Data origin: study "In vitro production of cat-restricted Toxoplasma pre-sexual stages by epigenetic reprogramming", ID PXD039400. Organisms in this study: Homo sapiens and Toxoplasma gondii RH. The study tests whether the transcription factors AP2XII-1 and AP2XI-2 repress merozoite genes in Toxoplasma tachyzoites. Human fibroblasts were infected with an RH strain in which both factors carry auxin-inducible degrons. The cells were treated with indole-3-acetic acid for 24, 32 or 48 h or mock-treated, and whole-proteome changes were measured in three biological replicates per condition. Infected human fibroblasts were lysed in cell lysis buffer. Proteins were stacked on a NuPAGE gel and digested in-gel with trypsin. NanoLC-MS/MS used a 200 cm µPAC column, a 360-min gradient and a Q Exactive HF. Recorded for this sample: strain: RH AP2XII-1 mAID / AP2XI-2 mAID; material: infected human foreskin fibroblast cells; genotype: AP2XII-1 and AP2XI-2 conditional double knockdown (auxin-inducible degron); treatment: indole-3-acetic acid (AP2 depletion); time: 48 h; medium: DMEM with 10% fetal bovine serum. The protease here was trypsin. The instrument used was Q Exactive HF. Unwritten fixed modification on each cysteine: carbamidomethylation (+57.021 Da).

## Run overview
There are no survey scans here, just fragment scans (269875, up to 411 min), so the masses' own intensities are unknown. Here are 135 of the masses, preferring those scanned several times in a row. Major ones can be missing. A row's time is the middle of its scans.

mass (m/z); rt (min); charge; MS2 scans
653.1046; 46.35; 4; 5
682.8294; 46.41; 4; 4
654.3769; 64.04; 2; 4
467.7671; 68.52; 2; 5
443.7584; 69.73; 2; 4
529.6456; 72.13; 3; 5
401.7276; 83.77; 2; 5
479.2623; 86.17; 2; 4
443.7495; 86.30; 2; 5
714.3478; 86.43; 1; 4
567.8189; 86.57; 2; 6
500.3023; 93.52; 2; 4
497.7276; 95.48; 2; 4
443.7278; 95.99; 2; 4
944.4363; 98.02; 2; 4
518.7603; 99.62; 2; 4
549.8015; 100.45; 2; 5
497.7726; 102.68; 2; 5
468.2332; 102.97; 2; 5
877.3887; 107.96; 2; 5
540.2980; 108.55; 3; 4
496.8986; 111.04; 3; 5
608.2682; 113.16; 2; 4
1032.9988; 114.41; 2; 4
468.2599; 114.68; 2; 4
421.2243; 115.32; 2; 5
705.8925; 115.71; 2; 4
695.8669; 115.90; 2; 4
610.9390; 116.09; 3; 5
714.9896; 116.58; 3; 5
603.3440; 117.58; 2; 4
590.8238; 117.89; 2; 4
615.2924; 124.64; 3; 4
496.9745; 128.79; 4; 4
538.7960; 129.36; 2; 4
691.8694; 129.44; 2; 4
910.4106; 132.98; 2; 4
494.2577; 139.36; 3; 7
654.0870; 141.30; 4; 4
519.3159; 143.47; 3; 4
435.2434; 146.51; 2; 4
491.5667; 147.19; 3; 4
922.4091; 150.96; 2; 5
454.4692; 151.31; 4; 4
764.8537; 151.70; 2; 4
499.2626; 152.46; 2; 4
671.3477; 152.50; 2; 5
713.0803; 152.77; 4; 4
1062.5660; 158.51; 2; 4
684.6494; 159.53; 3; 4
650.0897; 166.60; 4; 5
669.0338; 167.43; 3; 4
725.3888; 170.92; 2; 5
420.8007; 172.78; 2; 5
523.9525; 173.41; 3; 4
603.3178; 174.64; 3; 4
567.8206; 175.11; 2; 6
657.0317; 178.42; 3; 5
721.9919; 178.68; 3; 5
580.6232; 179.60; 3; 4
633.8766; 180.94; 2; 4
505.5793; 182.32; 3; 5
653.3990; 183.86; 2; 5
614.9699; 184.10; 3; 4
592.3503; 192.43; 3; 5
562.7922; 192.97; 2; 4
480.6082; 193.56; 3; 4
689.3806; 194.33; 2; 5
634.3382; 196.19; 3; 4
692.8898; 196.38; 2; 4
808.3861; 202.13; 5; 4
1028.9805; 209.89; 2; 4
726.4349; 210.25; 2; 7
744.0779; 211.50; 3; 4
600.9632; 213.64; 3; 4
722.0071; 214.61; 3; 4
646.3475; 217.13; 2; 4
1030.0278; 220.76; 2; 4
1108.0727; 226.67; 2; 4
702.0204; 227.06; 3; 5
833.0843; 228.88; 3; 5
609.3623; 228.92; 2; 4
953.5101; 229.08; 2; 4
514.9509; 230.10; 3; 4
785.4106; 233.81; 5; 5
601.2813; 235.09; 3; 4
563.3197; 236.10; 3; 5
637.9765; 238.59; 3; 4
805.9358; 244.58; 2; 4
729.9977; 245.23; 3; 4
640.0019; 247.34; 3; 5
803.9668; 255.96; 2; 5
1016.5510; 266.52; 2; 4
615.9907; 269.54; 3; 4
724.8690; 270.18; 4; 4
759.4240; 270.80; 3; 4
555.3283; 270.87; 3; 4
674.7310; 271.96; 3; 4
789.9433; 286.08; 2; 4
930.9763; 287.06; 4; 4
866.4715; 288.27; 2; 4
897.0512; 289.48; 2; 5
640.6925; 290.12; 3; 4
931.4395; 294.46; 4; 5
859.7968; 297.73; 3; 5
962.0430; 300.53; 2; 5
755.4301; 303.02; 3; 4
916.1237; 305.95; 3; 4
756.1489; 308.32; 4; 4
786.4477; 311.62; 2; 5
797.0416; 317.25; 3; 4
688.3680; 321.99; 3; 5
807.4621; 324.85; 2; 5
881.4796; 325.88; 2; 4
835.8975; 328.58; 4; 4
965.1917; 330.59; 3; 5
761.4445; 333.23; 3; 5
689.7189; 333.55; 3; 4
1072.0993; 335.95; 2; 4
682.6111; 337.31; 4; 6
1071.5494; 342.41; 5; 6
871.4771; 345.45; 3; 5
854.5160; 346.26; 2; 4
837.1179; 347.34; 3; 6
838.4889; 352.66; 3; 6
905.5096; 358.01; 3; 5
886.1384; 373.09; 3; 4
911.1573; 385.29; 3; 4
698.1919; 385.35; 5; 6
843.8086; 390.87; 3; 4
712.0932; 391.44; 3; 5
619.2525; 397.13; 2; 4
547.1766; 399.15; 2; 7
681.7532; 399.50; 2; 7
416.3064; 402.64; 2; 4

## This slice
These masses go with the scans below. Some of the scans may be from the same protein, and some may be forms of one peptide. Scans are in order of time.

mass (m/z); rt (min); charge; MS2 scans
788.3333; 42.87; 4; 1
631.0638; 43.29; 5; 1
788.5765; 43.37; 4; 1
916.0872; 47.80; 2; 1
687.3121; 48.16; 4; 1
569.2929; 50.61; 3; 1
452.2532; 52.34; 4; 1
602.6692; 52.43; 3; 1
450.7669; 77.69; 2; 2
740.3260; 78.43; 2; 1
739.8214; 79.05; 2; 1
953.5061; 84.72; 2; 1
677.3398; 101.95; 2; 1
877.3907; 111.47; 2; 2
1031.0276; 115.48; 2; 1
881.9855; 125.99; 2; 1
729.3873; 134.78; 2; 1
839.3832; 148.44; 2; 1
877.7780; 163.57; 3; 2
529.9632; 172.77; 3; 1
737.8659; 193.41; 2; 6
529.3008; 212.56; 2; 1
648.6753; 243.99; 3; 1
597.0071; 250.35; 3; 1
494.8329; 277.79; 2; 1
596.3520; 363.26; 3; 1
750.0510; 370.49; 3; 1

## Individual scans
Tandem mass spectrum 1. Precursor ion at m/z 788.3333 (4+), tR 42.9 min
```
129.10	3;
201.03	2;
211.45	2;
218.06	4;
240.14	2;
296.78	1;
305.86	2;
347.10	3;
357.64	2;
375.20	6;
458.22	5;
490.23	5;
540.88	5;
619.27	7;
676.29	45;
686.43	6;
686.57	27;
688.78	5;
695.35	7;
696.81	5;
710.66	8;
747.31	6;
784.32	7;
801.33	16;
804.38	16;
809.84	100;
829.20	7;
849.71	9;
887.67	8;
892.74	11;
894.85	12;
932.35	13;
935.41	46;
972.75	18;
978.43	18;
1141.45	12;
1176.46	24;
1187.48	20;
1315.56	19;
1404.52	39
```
Top hit: GCEEENGREDVEKPEESNEEKGEDAER
Assignment confidence: very likely, 90%
Peak annotations:
  375.20 y3
  490.23 y4
  619.27 y5
  676.29 y6
  804.38 y7
  696.81 y12^2
  809.84 y14^2
  935.41 y24^3
  978.43 y25^3
  218.06 b2
  347.10 b3
  932.35 b8
  1404.52 b12
  458.22 y8-18^2
  801.33 y14-17^2

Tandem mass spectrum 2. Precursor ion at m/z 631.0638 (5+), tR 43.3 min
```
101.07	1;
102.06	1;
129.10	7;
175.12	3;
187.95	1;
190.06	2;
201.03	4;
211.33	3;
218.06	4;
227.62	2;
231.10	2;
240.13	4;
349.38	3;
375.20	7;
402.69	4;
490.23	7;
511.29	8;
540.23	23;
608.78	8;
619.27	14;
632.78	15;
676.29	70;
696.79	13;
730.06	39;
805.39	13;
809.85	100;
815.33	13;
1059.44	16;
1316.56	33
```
Compared with scan 1, this peptide measures about 0.98 Da heavier. The peaks in common include that scan's b2, y3, y4, y5, y6 and y14^2.
Top hit: GCEEEN(deam)GREDVEKPEESNEEKGEDAER
Assignment confidence: very likely, 85%
Alternatives: none of these - long shot, 15%
Peak annotations:
  175.12 y1
  375.20 y3
  490.23 y4
  619.27 y5
  676.29 y6
  402.69 y7^2
  696.79 y12^2
  809.85 y14^2
  540.23 y14^3
  218.06 b2
  190.06 a2
  102.06 immonium E

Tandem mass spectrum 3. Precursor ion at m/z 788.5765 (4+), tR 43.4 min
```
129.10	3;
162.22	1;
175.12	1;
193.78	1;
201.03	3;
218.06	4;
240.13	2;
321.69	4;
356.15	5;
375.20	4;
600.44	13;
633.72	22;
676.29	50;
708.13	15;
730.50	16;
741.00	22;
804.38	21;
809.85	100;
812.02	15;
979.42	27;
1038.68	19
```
Same neutral mass as scan 2, in a different charge state and at about the same time. The peaks in common include scan 2's b2, y1, y3, y6 and y14^2.
Top hit: GCEEEN(deam)GREDVEKPEESNEEKGEDAER
Assignment confidence: toss-up, 55%
Alternatives: none of these - toss-up, 45%
Peak annotations:
  175.12 y1
  375.20 y3
  676.29 y6
  804.38 y7
  809.85 y14^2
  218.06 b2
  356.15 int. PEE

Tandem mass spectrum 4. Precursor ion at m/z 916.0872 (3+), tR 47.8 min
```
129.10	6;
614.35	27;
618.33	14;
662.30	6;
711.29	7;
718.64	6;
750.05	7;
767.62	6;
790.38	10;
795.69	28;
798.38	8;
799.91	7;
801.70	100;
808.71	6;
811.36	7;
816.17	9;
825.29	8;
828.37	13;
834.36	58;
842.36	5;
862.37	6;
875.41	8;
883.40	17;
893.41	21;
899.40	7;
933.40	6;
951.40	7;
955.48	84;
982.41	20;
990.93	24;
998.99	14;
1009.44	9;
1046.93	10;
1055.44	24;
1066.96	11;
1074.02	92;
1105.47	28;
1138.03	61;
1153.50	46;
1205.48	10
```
Top hit: TEENEETKEDGTNGAGKPEDPDAALK selected as M+1
Assignment confidence: long shot, 35%
Alternatives: TEENEETKEDGTN(deam)GAGKPEDPDAALK - long shot, 25%; none of these - toss-up, 40%
Peak annotations (first sequence):
  614.35 y6
  955.48 y9
  1205.48 b10
  129.10 y1-18
  998.99 y20-17^2

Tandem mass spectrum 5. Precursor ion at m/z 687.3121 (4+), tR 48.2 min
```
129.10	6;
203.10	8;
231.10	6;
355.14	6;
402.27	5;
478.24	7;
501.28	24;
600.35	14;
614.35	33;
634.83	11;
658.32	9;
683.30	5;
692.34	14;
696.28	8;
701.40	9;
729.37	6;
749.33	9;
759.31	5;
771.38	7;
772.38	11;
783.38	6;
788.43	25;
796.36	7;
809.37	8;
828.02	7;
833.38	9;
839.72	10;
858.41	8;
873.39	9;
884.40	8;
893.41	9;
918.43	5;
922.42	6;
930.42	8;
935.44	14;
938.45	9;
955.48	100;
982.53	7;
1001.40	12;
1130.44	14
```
Top hit: TEENEETKEDGTN(deam)GAGKPEDPDAALK
Assignment confidence: very likely, 90%
Peak annotations:
  402.27 y4
  614.35 y6
  729.37 y7
  858.41 y8
  955.48 y9
  478.24 y9^2
  634.83 y13^2
  692.34 y14^2
  771.38 y16^2
  893.41 y18^2
  796.36 y23^3
  231.10 b2
  129.10 y1-18
  938.45 y9-17
  884.40 y18-18^2
  759.31 b14-18^2
  203.10 a2

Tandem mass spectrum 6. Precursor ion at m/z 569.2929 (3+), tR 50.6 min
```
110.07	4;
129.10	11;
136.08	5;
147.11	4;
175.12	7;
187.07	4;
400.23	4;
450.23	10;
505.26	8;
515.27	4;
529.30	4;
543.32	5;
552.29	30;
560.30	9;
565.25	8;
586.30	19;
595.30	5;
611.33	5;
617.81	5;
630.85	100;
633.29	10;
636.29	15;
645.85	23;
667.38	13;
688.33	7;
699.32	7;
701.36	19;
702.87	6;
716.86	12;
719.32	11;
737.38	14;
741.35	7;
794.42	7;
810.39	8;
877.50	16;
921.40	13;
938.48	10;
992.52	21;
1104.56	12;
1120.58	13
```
Top hit: ADTQAVQDSSKDVLTK
Assignment confidence: very likely, 90%
Peak annotations:
  147.11 y1
  877.50 y8
  992.52 y9
  1120.58 y10
  645.85 y12^2
  187.07 b2
  129.10 y1-18
  552.29 y10-17^2
  701.36 y13-17^2

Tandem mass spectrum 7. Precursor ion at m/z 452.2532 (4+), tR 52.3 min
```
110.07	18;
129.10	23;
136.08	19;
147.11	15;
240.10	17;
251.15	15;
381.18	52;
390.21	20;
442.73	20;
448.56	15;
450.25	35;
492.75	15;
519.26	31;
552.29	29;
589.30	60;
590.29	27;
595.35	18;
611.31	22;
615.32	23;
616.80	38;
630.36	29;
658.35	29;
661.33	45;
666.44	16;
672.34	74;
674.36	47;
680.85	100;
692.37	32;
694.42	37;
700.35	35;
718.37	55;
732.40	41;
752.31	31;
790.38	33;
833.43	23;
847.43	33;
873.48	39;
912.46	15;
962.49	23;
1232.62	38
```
Top hit: KVEVRPLHDDGNVSLK
Assignment confidence: very likely, 90%
Peak annotations:
  147.11 y1
  732.40 y7
  847.43 y8
  680.85 b12^2
  129.10 y1-18
  589.30 y11-17^2
  595.35 b5-17
  615.32 b11-17^2
  672.34 b12-17^2
  110.07 immonium H

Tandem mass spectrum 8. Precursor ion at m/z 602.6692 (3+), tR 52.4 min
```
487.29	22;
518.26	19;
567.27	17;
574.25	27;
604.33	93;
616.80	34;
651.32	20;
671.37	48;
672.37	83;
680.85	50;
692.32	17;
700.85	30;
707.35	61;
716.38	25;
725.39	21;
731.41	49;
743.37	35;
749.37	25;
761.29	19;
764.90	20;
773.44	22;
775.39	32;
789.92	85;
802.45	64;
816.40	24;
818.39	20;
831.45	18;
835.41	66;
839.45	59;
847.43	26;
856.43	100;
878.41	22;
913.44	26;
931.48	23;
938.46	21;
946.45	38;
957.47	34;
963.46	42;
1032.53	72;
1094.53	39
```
Top hit: KVEVRPLHDDGNVSLK
Assignment confidence: very likely, 90%
Peak annotations:
  847.43 y8
  725.39 y13^2
  789.92 y14^2
  839.45 y15^2
  680.85 b12^2
  764.90 b14-18^2

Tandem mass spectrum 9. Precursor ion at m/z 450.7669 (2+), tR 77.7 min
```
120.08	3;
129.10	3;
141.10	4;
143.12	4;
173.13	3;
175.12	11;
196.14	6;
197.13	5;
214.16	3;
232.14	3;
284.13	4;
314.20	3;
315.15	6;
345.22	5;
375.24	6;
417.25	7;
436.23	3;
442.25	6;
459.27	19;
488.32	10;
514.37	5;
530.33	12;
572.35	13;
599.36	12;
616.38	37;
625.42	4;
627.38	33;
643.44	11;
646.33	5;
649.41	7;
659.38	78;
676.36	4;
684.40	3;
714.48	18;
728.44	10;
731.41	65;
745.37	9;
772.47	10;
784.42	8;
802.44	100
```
Top hit: QLSLNLGR
Assignment confidence: near certain, 99%
Peak annotations:
  175.12 y1
  232.14 y2
  345.22 y3
  459.27 y4
  572.35 y5
  659.38 y6
  772.47 y7
  214.16 a2

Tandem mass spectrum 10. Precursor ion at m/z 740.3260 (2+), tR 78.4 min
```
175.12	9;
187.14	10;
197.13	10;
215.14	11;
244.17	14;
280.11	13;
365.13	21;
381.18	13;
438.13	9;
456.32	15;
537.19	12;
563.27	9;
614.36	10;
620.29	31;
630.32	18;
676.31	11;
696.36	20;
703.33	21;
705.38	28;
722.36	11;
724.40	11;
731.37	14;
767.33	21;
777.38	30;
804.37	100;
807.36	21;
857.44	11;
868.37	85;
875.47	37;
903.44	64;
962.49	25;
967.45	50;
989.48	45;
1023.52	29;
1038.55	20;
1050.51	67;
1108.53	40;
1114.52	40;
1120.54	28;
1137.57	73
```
Top hit: GFCFVTM(ox)GSEEAK selected as M+1
Assignment confidence: near certain, 99%
Peak annotations:
  563.27 y5
  620.29 y6
  767.33 y7
  868.37 y8
  967.45 y9
  1114.52 y10
  365.13 b3
  703.33 y7-64
  804.37 y8-64
  903.44 y9-64
  1050.51 y10-64

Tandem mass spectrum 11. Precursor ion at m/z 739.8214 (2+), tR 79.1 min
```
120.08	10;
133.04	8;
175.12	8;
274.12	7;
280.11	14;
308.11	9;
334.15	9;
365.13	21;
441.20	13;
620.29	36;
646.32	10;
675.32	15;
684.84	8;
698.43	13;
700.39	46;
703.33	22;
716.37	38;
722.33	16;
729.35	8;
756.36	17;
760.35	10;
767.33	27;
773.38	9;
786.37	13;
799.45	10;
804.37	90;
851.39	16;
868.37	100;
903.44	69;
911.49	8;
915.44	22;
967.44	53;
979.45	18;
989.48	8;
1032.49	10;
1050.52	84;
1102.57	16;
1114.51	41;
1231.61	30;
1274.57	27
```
Top hit: GFCFVTM(ox)GSEEAK
Assignment confidence: very likely, 90%
Peak annotations:
  620.29 y6
  767.33 y7
  868.37 y8
  967.44 y9
  1114.51 y10
  365.13 b3
  703.33 y7-64
  804.37 y8-64
  903.44 y9-64
  1050.52 y10-64
  120.08 immonium F
  133.04 immonium C(cam)

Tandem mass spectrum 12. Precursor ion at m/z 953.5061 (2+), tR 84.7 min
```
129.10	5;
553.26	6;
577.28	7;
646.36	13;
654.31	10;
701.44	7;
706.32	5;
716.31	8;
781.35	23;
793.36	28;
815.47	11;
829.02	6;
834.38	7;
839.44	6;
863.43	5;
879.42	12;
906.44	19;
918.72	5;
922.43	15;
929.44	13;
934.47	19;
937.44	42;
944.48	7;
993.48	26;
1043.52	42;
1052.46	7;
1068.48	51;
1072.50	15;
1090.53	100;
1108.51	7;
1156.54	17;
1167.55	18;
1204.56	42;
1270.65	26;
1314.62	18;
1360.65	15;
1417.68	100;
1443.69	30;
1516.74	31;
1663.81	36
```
Top hit: KIFVGGVNPSLSESDVEK selected as M+1
Assignment confidence: near certain, 99%
Peak annotations:
  577.28 y5
  706.32 y6
  793.36 y7
  906.44 y8
  993.48 y9
  1090.53 y10
  1204.56 y11
  1360.65 y13
  1417.68 y14
  1516.74 y15
  1663.81 y16
  701.44 b7
  815.47 b8
  129.10 y1-18
  1072.50 y10-18
  944.48 parent-17^2

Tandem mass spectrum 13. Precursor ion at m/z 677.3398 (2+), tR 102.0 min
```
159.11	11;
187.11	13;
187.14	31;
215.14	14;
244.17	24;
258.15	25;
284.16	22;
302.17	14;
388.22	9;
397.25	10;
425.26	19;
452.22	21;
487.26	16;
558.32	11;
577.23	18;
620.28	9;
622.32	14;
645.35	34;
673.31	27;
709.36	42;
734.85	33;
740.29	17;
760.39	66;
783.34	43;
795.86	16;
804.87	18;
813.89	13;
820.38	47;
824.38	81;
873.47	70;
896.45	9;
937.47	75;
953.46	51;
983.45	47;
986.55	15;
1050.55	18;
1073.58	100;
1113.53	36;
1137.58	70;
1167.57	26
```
Top hit: SVALYFADGADPK
Assignment confidence: near certain, 99%
Peak annotations:
  244.17 y2
  487.26 y5
  673.31 y7
  820.38 y8
  983.45 y9
  1167.57 y11
  187.11 b2
  258.15 b3
  159.11 a2
Likely interfering peptide: TLSIIDSGIGM(ox)TK [z=2] - b2 215.14, b3 302.17, y4 452.22, y6 622.32, y7 709.36, y8 824.38, y9 937.47, y10 1050.55, y11 1137.58

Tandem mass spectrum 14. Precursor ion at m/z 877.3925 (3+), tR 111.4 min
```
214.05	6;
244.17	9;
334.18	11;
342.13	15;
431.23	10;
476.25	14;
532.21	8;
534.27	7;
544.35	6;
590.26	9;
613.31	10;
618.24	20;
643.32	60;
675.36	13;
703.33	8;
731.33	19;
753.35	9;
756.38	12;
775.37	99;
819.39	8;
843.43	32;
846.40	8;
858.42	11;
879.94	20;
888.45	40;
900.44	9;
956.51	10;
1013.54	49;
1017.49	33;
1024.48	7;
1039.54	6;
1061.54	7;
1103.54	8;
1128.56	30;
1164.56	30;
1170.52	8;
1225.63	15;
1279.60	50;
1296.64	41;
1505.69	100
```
Top hit: unknown
Some peaks fit a peptide that may have been co-isolated: TM(ox)PEDFELPSDTMPK [z=2] - y2 244.17, y4 476.25, y7 775.37, y8 888.45, y9 1017.49, y10 1164.56, y13 1505.69

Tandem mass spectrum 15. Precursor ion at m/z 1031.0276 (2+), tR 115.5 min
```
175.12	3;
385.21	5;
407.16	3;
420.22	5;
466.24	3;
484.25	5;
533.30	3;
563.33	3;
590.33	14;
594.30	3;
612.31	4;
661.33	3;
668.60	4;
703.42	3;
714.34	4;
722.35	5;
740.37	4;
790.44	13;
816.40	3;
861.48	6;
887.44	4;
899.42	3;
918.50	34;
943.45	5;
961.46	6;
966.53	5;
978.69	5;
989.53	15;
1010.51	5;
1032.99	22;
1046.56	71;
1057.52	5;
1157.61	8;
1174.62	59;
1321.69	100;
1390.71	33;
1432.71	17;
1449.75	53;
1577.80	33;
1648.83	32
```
Top hit: AGVGGAAQQFQGAGASLGLGTSR
Assignment confidence: near certain, 99%
Peak annotations:
  175.12 y1
  420.22 y4
  533.30 y5
  590.33 y6
  703.42 y7
  790.44 y8
  861.48 y9
  918.50 y10
  989.53 y11
  1046.56 y12
  1174.62 y13
  1321.69 y14
  1449.75 y15
  1577.80 y16
  1648.83 y17
  484.25 b7
  612.31 b8
  740.37 b9
  887.44 b10
  1157.61 y13-17
  1432.71 y15-17
  816.40 y17-17^2
  466.24 b7-18
  594.30 b8-18
  722.35 b9-18

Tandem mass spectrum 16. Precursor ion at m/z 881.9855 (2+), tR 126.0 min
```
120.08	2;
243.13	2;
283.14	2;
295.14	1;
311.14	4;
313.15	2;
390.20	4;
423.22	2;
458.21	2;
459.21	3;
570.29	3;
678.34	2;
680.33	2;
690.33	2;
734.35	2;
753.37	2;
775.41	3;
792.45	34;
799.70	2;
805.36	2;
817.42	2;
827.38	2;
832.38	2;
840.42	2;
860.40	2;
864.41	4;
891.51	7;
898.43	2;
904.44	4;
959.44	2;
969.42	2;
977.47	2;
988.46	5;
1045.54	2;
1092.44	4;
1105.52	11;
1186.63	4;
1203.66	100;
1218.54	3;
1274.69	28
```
Top hit: ELFVAPSQVPGAAAHLR
Assignment confidence: very likely, 90%
Peak annotations:
  792.45 y8
  891.51 y9
  1203.66 y12
  1274.69 y13
  243.13 b2
  390.20 b3
  775.41 y8-17
  1186.63 y12-17
  313.15 int. PSQ
  120.08 immonium F

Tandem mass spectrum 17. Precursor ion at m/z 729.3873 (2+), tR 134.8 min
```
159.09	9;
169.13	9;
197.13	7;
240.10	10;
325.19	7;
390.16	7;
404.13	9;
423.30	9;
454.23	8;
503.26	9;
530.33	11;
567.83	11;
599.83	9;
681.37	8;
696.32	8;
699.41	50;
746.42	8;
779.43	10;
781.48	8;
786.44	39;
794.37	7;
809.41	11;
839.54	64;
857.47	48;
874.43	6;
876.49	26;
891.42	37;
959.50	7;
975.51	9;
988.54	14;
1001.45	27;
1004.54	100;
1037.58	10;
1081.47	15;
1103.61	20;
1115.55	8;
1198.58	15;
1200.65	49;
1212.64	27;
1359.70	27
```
Top hit: (ac)-SQPVFASPLNVEK
Assignment confidence: near certain, 99%
Peak annotations:
  699.41 y6
  786.44 y7
  857.47 y8
  1004.54 y9
  1103.61 y10
  1200.65 y11
  454.23 b4
  240.10 b2-18
  169.13 int. PV-28
  197.13 int. PV
  325.19 int. QPV

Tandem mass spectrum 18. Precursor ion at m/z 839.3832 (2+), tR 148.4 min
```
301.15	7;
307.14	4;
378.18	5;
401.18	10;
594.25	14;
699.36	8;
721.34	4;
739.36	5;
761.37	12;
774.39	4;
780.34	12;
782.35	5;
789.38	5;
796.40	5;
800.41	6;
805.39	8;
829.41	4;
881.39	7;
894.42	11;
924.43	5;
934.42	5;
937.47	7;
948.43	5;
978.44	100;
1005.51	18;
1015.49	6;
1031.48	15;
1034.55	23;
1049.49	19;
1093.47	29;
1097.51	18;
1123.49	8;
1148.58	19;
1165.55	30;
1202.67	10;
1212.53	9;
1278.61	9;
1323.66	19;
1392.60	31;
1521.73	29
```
Top hit: VWDALDPTWSCAEK
Assignment confidence: near certain, 99%
Peak annotations:
  594.25 y5
  780.34 y6
  881.39 y7
  978.44 y8
  1093.47 y9
  1392.60 y12
  401.18 b3

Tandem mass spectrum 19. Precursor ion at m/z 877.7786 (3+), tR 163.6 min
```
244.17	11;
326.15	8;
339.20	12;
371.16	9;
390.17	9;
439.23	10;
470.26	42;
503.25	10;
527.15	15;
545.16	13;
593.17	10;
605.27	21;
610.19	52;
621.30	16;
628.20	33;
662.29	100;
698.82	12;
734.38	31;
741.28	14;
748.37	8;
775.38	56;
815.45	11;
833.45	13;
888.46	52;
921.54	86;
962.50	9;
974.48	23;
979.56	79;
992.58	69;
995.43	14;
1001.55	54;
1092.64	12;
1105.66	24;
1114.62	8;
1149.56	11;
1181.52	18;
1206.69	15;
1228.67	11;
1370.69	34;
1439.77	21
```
Top hit: QLVGTAAGEIEEGVKADTQAVQDSSK
Assignment confidence: toss-up, 60%
Alternatives: none of these - toss-up, 40%
Peak annotations:
  734.38 y7
  1149.56 y11

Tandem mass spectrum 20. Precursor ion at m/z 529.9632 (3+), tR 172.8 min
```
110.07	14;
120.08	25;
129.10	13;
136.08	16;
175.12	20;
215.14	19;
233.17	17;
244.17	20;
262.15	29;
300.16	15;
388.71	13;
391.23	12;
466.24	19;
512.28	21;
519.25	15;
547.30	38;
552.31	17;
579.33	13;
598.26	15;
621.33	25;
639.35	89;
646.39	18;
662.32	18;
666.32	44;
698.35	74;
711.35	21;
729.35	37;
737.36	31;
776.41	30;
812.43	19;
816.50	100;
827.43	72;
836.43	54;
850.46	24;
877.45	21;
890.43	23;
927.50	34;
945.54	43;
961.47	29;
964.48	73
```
Top hit: LFLLHQVAFAADSR
Assignment confidence: near certain, 99%
Peak annotations:
  175.12 y1
  262.15 y2
  519.25 y5
  666.32 y6
  737.36 y7
  836.43 y8
  964.48 y9
  233.17 a2
  110.07 immonium H
  120.08 immonium F
Likely interfering peptide: IEGLLAAFPK [z=2] - y2 244.17, b3 300.16, y3 391.23, y6 646.39, y8 816.50

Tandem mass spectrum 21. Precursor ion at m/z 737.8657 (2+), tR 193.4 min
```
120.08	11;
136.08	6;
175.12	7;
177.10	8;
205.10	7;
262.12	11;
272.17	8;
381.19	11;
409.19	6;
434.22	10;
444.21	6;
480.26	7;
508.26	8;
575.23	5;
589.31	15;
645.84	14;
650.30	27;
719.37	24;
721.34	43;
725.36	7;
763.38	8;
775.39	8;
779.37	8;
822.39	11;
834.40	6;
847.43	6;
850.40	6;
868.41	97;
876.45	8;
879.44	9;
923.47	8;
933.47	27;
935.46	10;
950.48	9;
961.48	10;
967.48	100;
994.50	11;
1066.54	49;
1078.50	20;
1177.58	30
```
Top hit: GFGFVVFASEESAK
Assignment confidence: near certain, 99%
Peak annotations:
  434.22 y4
  650.30 y6
  721.34 y7
  868.41 y8
  967.48 y9
  1066.54 y10
  205.10 b2
  262.12 b3
  409.19 b4
  508.26 b5
  850.40 y8-18
  177.10 a2
  381.19 a4
  480.26 a5
  120.08 immonium F

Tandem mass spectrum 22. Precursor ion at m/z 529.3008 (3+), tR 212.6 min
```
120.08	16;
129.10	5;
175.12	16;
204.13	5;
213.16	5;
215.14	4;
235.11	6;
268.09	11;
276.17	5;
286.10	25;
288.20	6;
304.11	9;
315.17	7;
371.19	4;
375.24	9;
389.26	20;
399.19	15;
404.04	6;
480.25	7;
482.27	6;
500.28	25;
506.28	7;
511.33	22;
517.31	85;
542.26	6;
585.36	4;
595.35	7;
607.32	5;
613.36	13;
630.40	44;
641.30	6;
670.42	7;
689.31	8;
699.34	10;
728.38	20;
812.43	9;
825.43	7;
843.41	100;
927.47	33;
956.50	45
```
Top hit: KLEEIDDLLQLTR
Assignment confidence: near certain, 99%
Peak annotations:
  175.12 y1
  276.17 y2
  389.26 y3
  517.31 y4
  630.40 y5
  613.36 b5
  728.38 b6
  843.41 b7
  956.50 b8
  500.28 y4-17
  595.35 b5-18
  585.36 a5
  215.14 int. LT

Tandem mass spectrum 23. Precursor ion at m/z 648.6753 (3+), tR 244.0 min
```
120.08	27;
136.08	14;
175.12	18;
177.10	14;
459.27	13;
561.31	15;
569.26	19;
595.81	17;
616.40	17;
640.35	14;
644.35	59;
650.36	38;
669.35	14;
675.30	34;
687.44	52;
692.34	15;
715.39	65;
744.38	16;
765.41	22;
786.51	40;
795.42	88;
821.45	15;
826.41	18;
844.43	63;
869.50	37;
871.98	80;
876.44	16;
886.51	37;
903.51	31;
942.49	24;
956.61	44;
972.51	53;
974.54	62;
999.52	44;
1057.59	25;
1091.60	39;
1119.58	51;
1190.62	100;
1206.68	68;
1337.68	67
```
Against scan 21, the neutral mass is about 469.29 Da heavier. Shifted by that mass: that scan's y4 to 903.51 (y8 here), y6 to 1119.58 (y10 here), y7 to 1190.62 (y11 here), y8 to 1337.68 (y12 here).
Top hit: GFGFVVFASEESAKEVLK
Assignment confidence: very likely, 90%
Peak annotations:
  616.40 y5
  687.44 y6
  903.51 y8
  1119.58 y10
  1190.62 y11
  595.81 y11^2
  1337.68 y12
  669.35 y12^2
  177.10 a2
  120.08 immonium F

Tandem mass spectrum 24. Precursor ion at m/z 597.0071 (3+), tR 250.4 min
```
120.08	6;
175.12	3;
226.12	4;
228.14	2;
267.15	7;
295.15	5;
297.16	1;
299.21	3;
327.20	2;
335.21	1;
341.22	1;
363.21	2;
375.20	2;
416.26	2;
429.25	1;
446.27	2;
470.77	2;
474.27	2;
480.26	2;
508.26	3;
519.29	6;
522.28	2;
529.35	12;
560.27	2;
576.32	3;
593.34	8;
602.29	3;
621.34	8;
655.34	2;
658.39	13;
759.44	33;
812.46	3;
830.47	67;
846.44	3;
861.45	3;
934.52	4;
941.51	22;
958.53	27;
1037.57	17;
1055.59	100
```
Top hit: FFVGGIIPQATELQIR
Assignment confidence: near certain, 99%
Peak annotations:
  175.12 y1
  416.26 y3
  529.35 y4
  658.39 y5
  759.44 y6
  830.47 y7
  958.53 y8
  1055.59 y9
  295.15 b2
  508.26 b5
  621.34 b6
  812.46 y7-18
  470.77 y8-18^2
  1037.57 y9-18
  519.29 y9-18^2
  576.32 y10-17^2
  267.15 a2
  480.26 a5
  593.34 a6
  226.12 int. PQ
  228.14 int. GGI
  297.16 int. PQA
  327.20 int. VGGI
  341.22 int. GGII
  120.08 immonium F

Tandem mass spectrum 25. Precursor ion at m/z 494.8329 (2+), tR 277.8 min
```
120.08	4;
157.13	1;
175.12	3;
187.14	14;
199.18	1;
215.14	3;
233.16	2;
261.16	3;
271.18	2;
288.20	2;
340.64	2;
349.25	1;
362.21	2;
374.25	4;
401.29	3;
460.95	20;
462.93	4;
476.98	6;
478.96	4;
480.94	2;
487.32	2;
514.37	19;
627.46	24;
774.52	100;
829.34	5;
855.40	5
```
Top hit: TLFLLILR
Assignment confidence: near certain, 99%
Peak annotations:
  175.12 y1
  288.20 y2
  401.29 y3
  514.37 y4
  627.46 y5
  774.52 y6
  215.14 b2
  362.21 b3
  271.18 y2-17
  187.14 a2
  233.16 int. LF-28
  261.16 int. LF
  374.25 int. LFL
  120.08 immonium F

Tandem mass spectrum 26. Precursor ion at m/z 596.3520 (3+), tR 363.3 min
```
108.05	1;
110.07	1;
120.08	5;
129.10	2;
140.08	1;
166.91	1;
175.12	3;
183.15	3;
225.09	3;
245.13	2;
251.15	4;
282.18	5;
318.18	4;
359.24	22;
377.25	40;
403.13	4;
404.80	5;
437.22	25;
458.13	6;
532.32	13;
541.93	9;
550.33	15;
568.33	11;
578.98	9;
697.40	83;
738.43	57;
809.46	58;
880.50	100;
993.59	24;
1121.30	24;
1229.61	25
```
Top hit: HILSVFPLAAGIFFVR
Assignment confidence: near certain, 99%
Peak annotations:
  175.12 y1
  568.33 y4
  738.43 y6
  809.46 y7
  880.50 y8
  993.59 y9
  251.15 b2
  550.33 b5
  697.40 b6
  532.32 b5-18
  245.13 int. FP
  282.18 int. PLA
  318.18 int. GIF
  110.07 immonium H
  120.08 immonium F

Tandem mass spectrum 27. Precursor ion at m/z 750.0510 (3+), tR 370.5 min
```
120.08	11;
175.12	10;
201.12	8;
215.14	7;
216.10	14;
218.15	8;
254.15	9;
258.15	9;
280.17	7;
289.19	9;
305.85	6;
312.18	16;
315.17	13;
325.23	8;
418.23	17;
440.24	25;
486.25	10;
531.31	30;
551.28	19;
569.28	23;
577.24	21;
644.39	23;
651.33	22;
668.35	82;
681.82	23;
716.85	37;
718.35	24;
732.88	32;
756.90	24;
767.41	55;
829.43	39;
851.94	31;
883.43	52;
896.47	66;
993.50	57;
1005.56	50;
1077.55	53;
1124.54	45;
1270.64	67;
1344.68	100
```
Top hit: VGTLIM(ox)CLHDVSDFLLEAAK
Assignment confidence: very likely, 90%
Peak annotations:
  218.15 y2
  289.19 y3
  418.23 y4
  531.31 y5
  1344.68 y12
  258.15 b3
  201.12 y2-17
  120.08 immonium F

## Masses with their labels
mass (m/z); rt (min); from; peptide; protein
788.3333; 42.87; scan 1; GCEEENGREDVEKPEESNEEKGEDAER; RNA binding motif-containing protein (B9Q1D4)
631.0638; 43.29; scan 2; GCEEEN(deam)GREDVEKPEESNEEKGEDAER; RNA binding motif-containing protein (B9Q1D4)
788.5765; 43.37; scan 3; GCEEEN(deam)GREDVEKPEESNEEKGEDAER (uncertain); RNA binding motif-containing protein (B9Q1D4), if the peptide is right
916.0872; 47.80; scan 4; TEENEETKEDGTNGAGKPEDPDAALK selected as M+1 (only a guess); RNA binding motif-containing protein (B9Q1D4), if the peptide is right
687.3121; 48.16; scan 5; TEENEETKEDGTN(deam)GAGKPEDPDAALK; RNA binding motif-containing protein (B9Q1D4)
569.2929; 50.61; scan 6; ADTQAVQDSSKDVLTK; Cyst matrix protein (B9Q5Z1)
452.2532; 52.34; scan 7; KVEVRPLHDDGNVSLK; RNA binding motif-containing protein (B9Q1D4)
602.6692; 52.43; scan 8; KVEVRPLHDDGNVSLK; RNA binding motif-containing protein (B9Q1D4)
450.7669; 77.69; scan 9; QLSLNLGR; Rhoptry protein ROP14 (A0A0F7VAM4)
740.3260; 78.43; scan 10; GFCFVTM(ox)GSEEAK selected as M+1; RNA binding motif-containing protein (B9Q1D4)
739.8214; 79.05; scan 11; GFCFVTM(ox)GSEEAK; RNA binding motif-containing protein (B9Q1D4)
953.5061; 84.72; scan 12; KIFVGGVNPSLSESDVEK selected as M+1; RNA binding motif-containing protein (B9Q1D4)
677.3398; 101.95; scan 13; SVALYFADGADPK; Nucleoredoxin (A0A0F7UXJ4)
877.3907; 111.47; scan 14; not assigned; -
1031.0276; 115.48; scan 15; AGVGGAAQQFQGAGASLGLGTSR; Periodic tryptophan protein PWP2, putative (A0A0F7UU59)
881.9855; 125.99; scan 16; ELFVAPSQVPGAAAHLR; Rhoptry protein ROP14 (A0A0F7VAM4)
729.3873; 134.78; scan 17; (ac)-SQPVFASPLNVEK; Nucleoredoxin (A0A0F7UXJ4)
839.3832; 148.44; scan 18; VWDALDPTWSCAEK; Rhoptry protein ROP14 (A0A0F7VAM4)
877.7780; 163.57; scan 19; QLVGTAAGEIEEGVKADTQAVQDSSK (uncertain); Cyst matrix protein (B9Q5Z1), if the peptide is right
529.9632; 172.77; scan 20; LFLLHQVAFAADSR; Periodic tryptophan protein PWP2, putative (A0A0F7UU59)
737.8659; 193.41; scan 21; GFGFVVFASEESAK; RNA binding motif-containing protein (B9Q1D4)
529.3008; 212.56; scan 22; KLEEIDDLLQLTR; Cyst matrix protein (B9Q5Z1)
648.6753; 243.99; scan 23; GFGFVVFASEESAKEVLK; RNA binding motif-containing protein (B9Q1D4)
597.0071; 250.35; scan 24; FFVGGIIPQATELQIR; RNA binding motif-containing protein (B9Q1D4)
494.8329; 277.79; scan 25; TLFLLILR; Periodic tryptophan protein PWP2, putative (A0A0F7UU59)
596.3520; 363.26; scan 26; HILSVFPLAAGIFFVR; CERS5
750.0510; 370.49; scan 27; VGTLIM(ox)CLHDVSDFLLEAAK; CERS5

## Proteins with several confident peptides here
- Scans 1, 2, 5, 7, 8, 10, 11, 12, 21, 23 and 24: 8 peptides of RNA binding motif-containing protein (BN1205_080800, B9Q1D4, Toxoplasma gondii). These scans cover residues 58-126, 151-163, 177-192, 194-211 and 235-252 of its 492 residues. Scans 3 and 4 may belong here too.
- Scans 6 and 22: 2 peptides of Cyst matrix protein (BN1205_017540, B9Q5Z1, Toxoplasma gondii). These scans cover residues 273-285 and 393-408 of its 452 residues. Scan 19 may belong here too.
- Scans 9, 16 and 18: 3 peptides of Rhoptry protein ROP14 (BN1205_100330, A0A0F7VAM4, Toxoplasma gondii). These scans cover residues 49-56, 58-71 and 775-791 of its 1061 residues.
- Scans 13 and 17: 2 peptides of Nucleoredoxin (BN1205_023230, A0A0F7UXJ4, Toxoplasma gondii). These scans cover residues 2-14 and 72-84 of its 220 residues.
- Scans 15, 20 and 25: 3 peptides of Periodic tryptophan protein PWP2, putative (BN1205_050280, A0A0F7UU59, Toxoplasma gondii). These scans cover residues 618-640, 1021-1034 and 1218-1225 of its 1266 residues.
- Scans 26 and 27: 2 peptides of Ceramide synthase 5 (CERS5, Q8N5B7, Homo sapiens). These scans cover residues 46-61 and 239-258 of its 392 residues.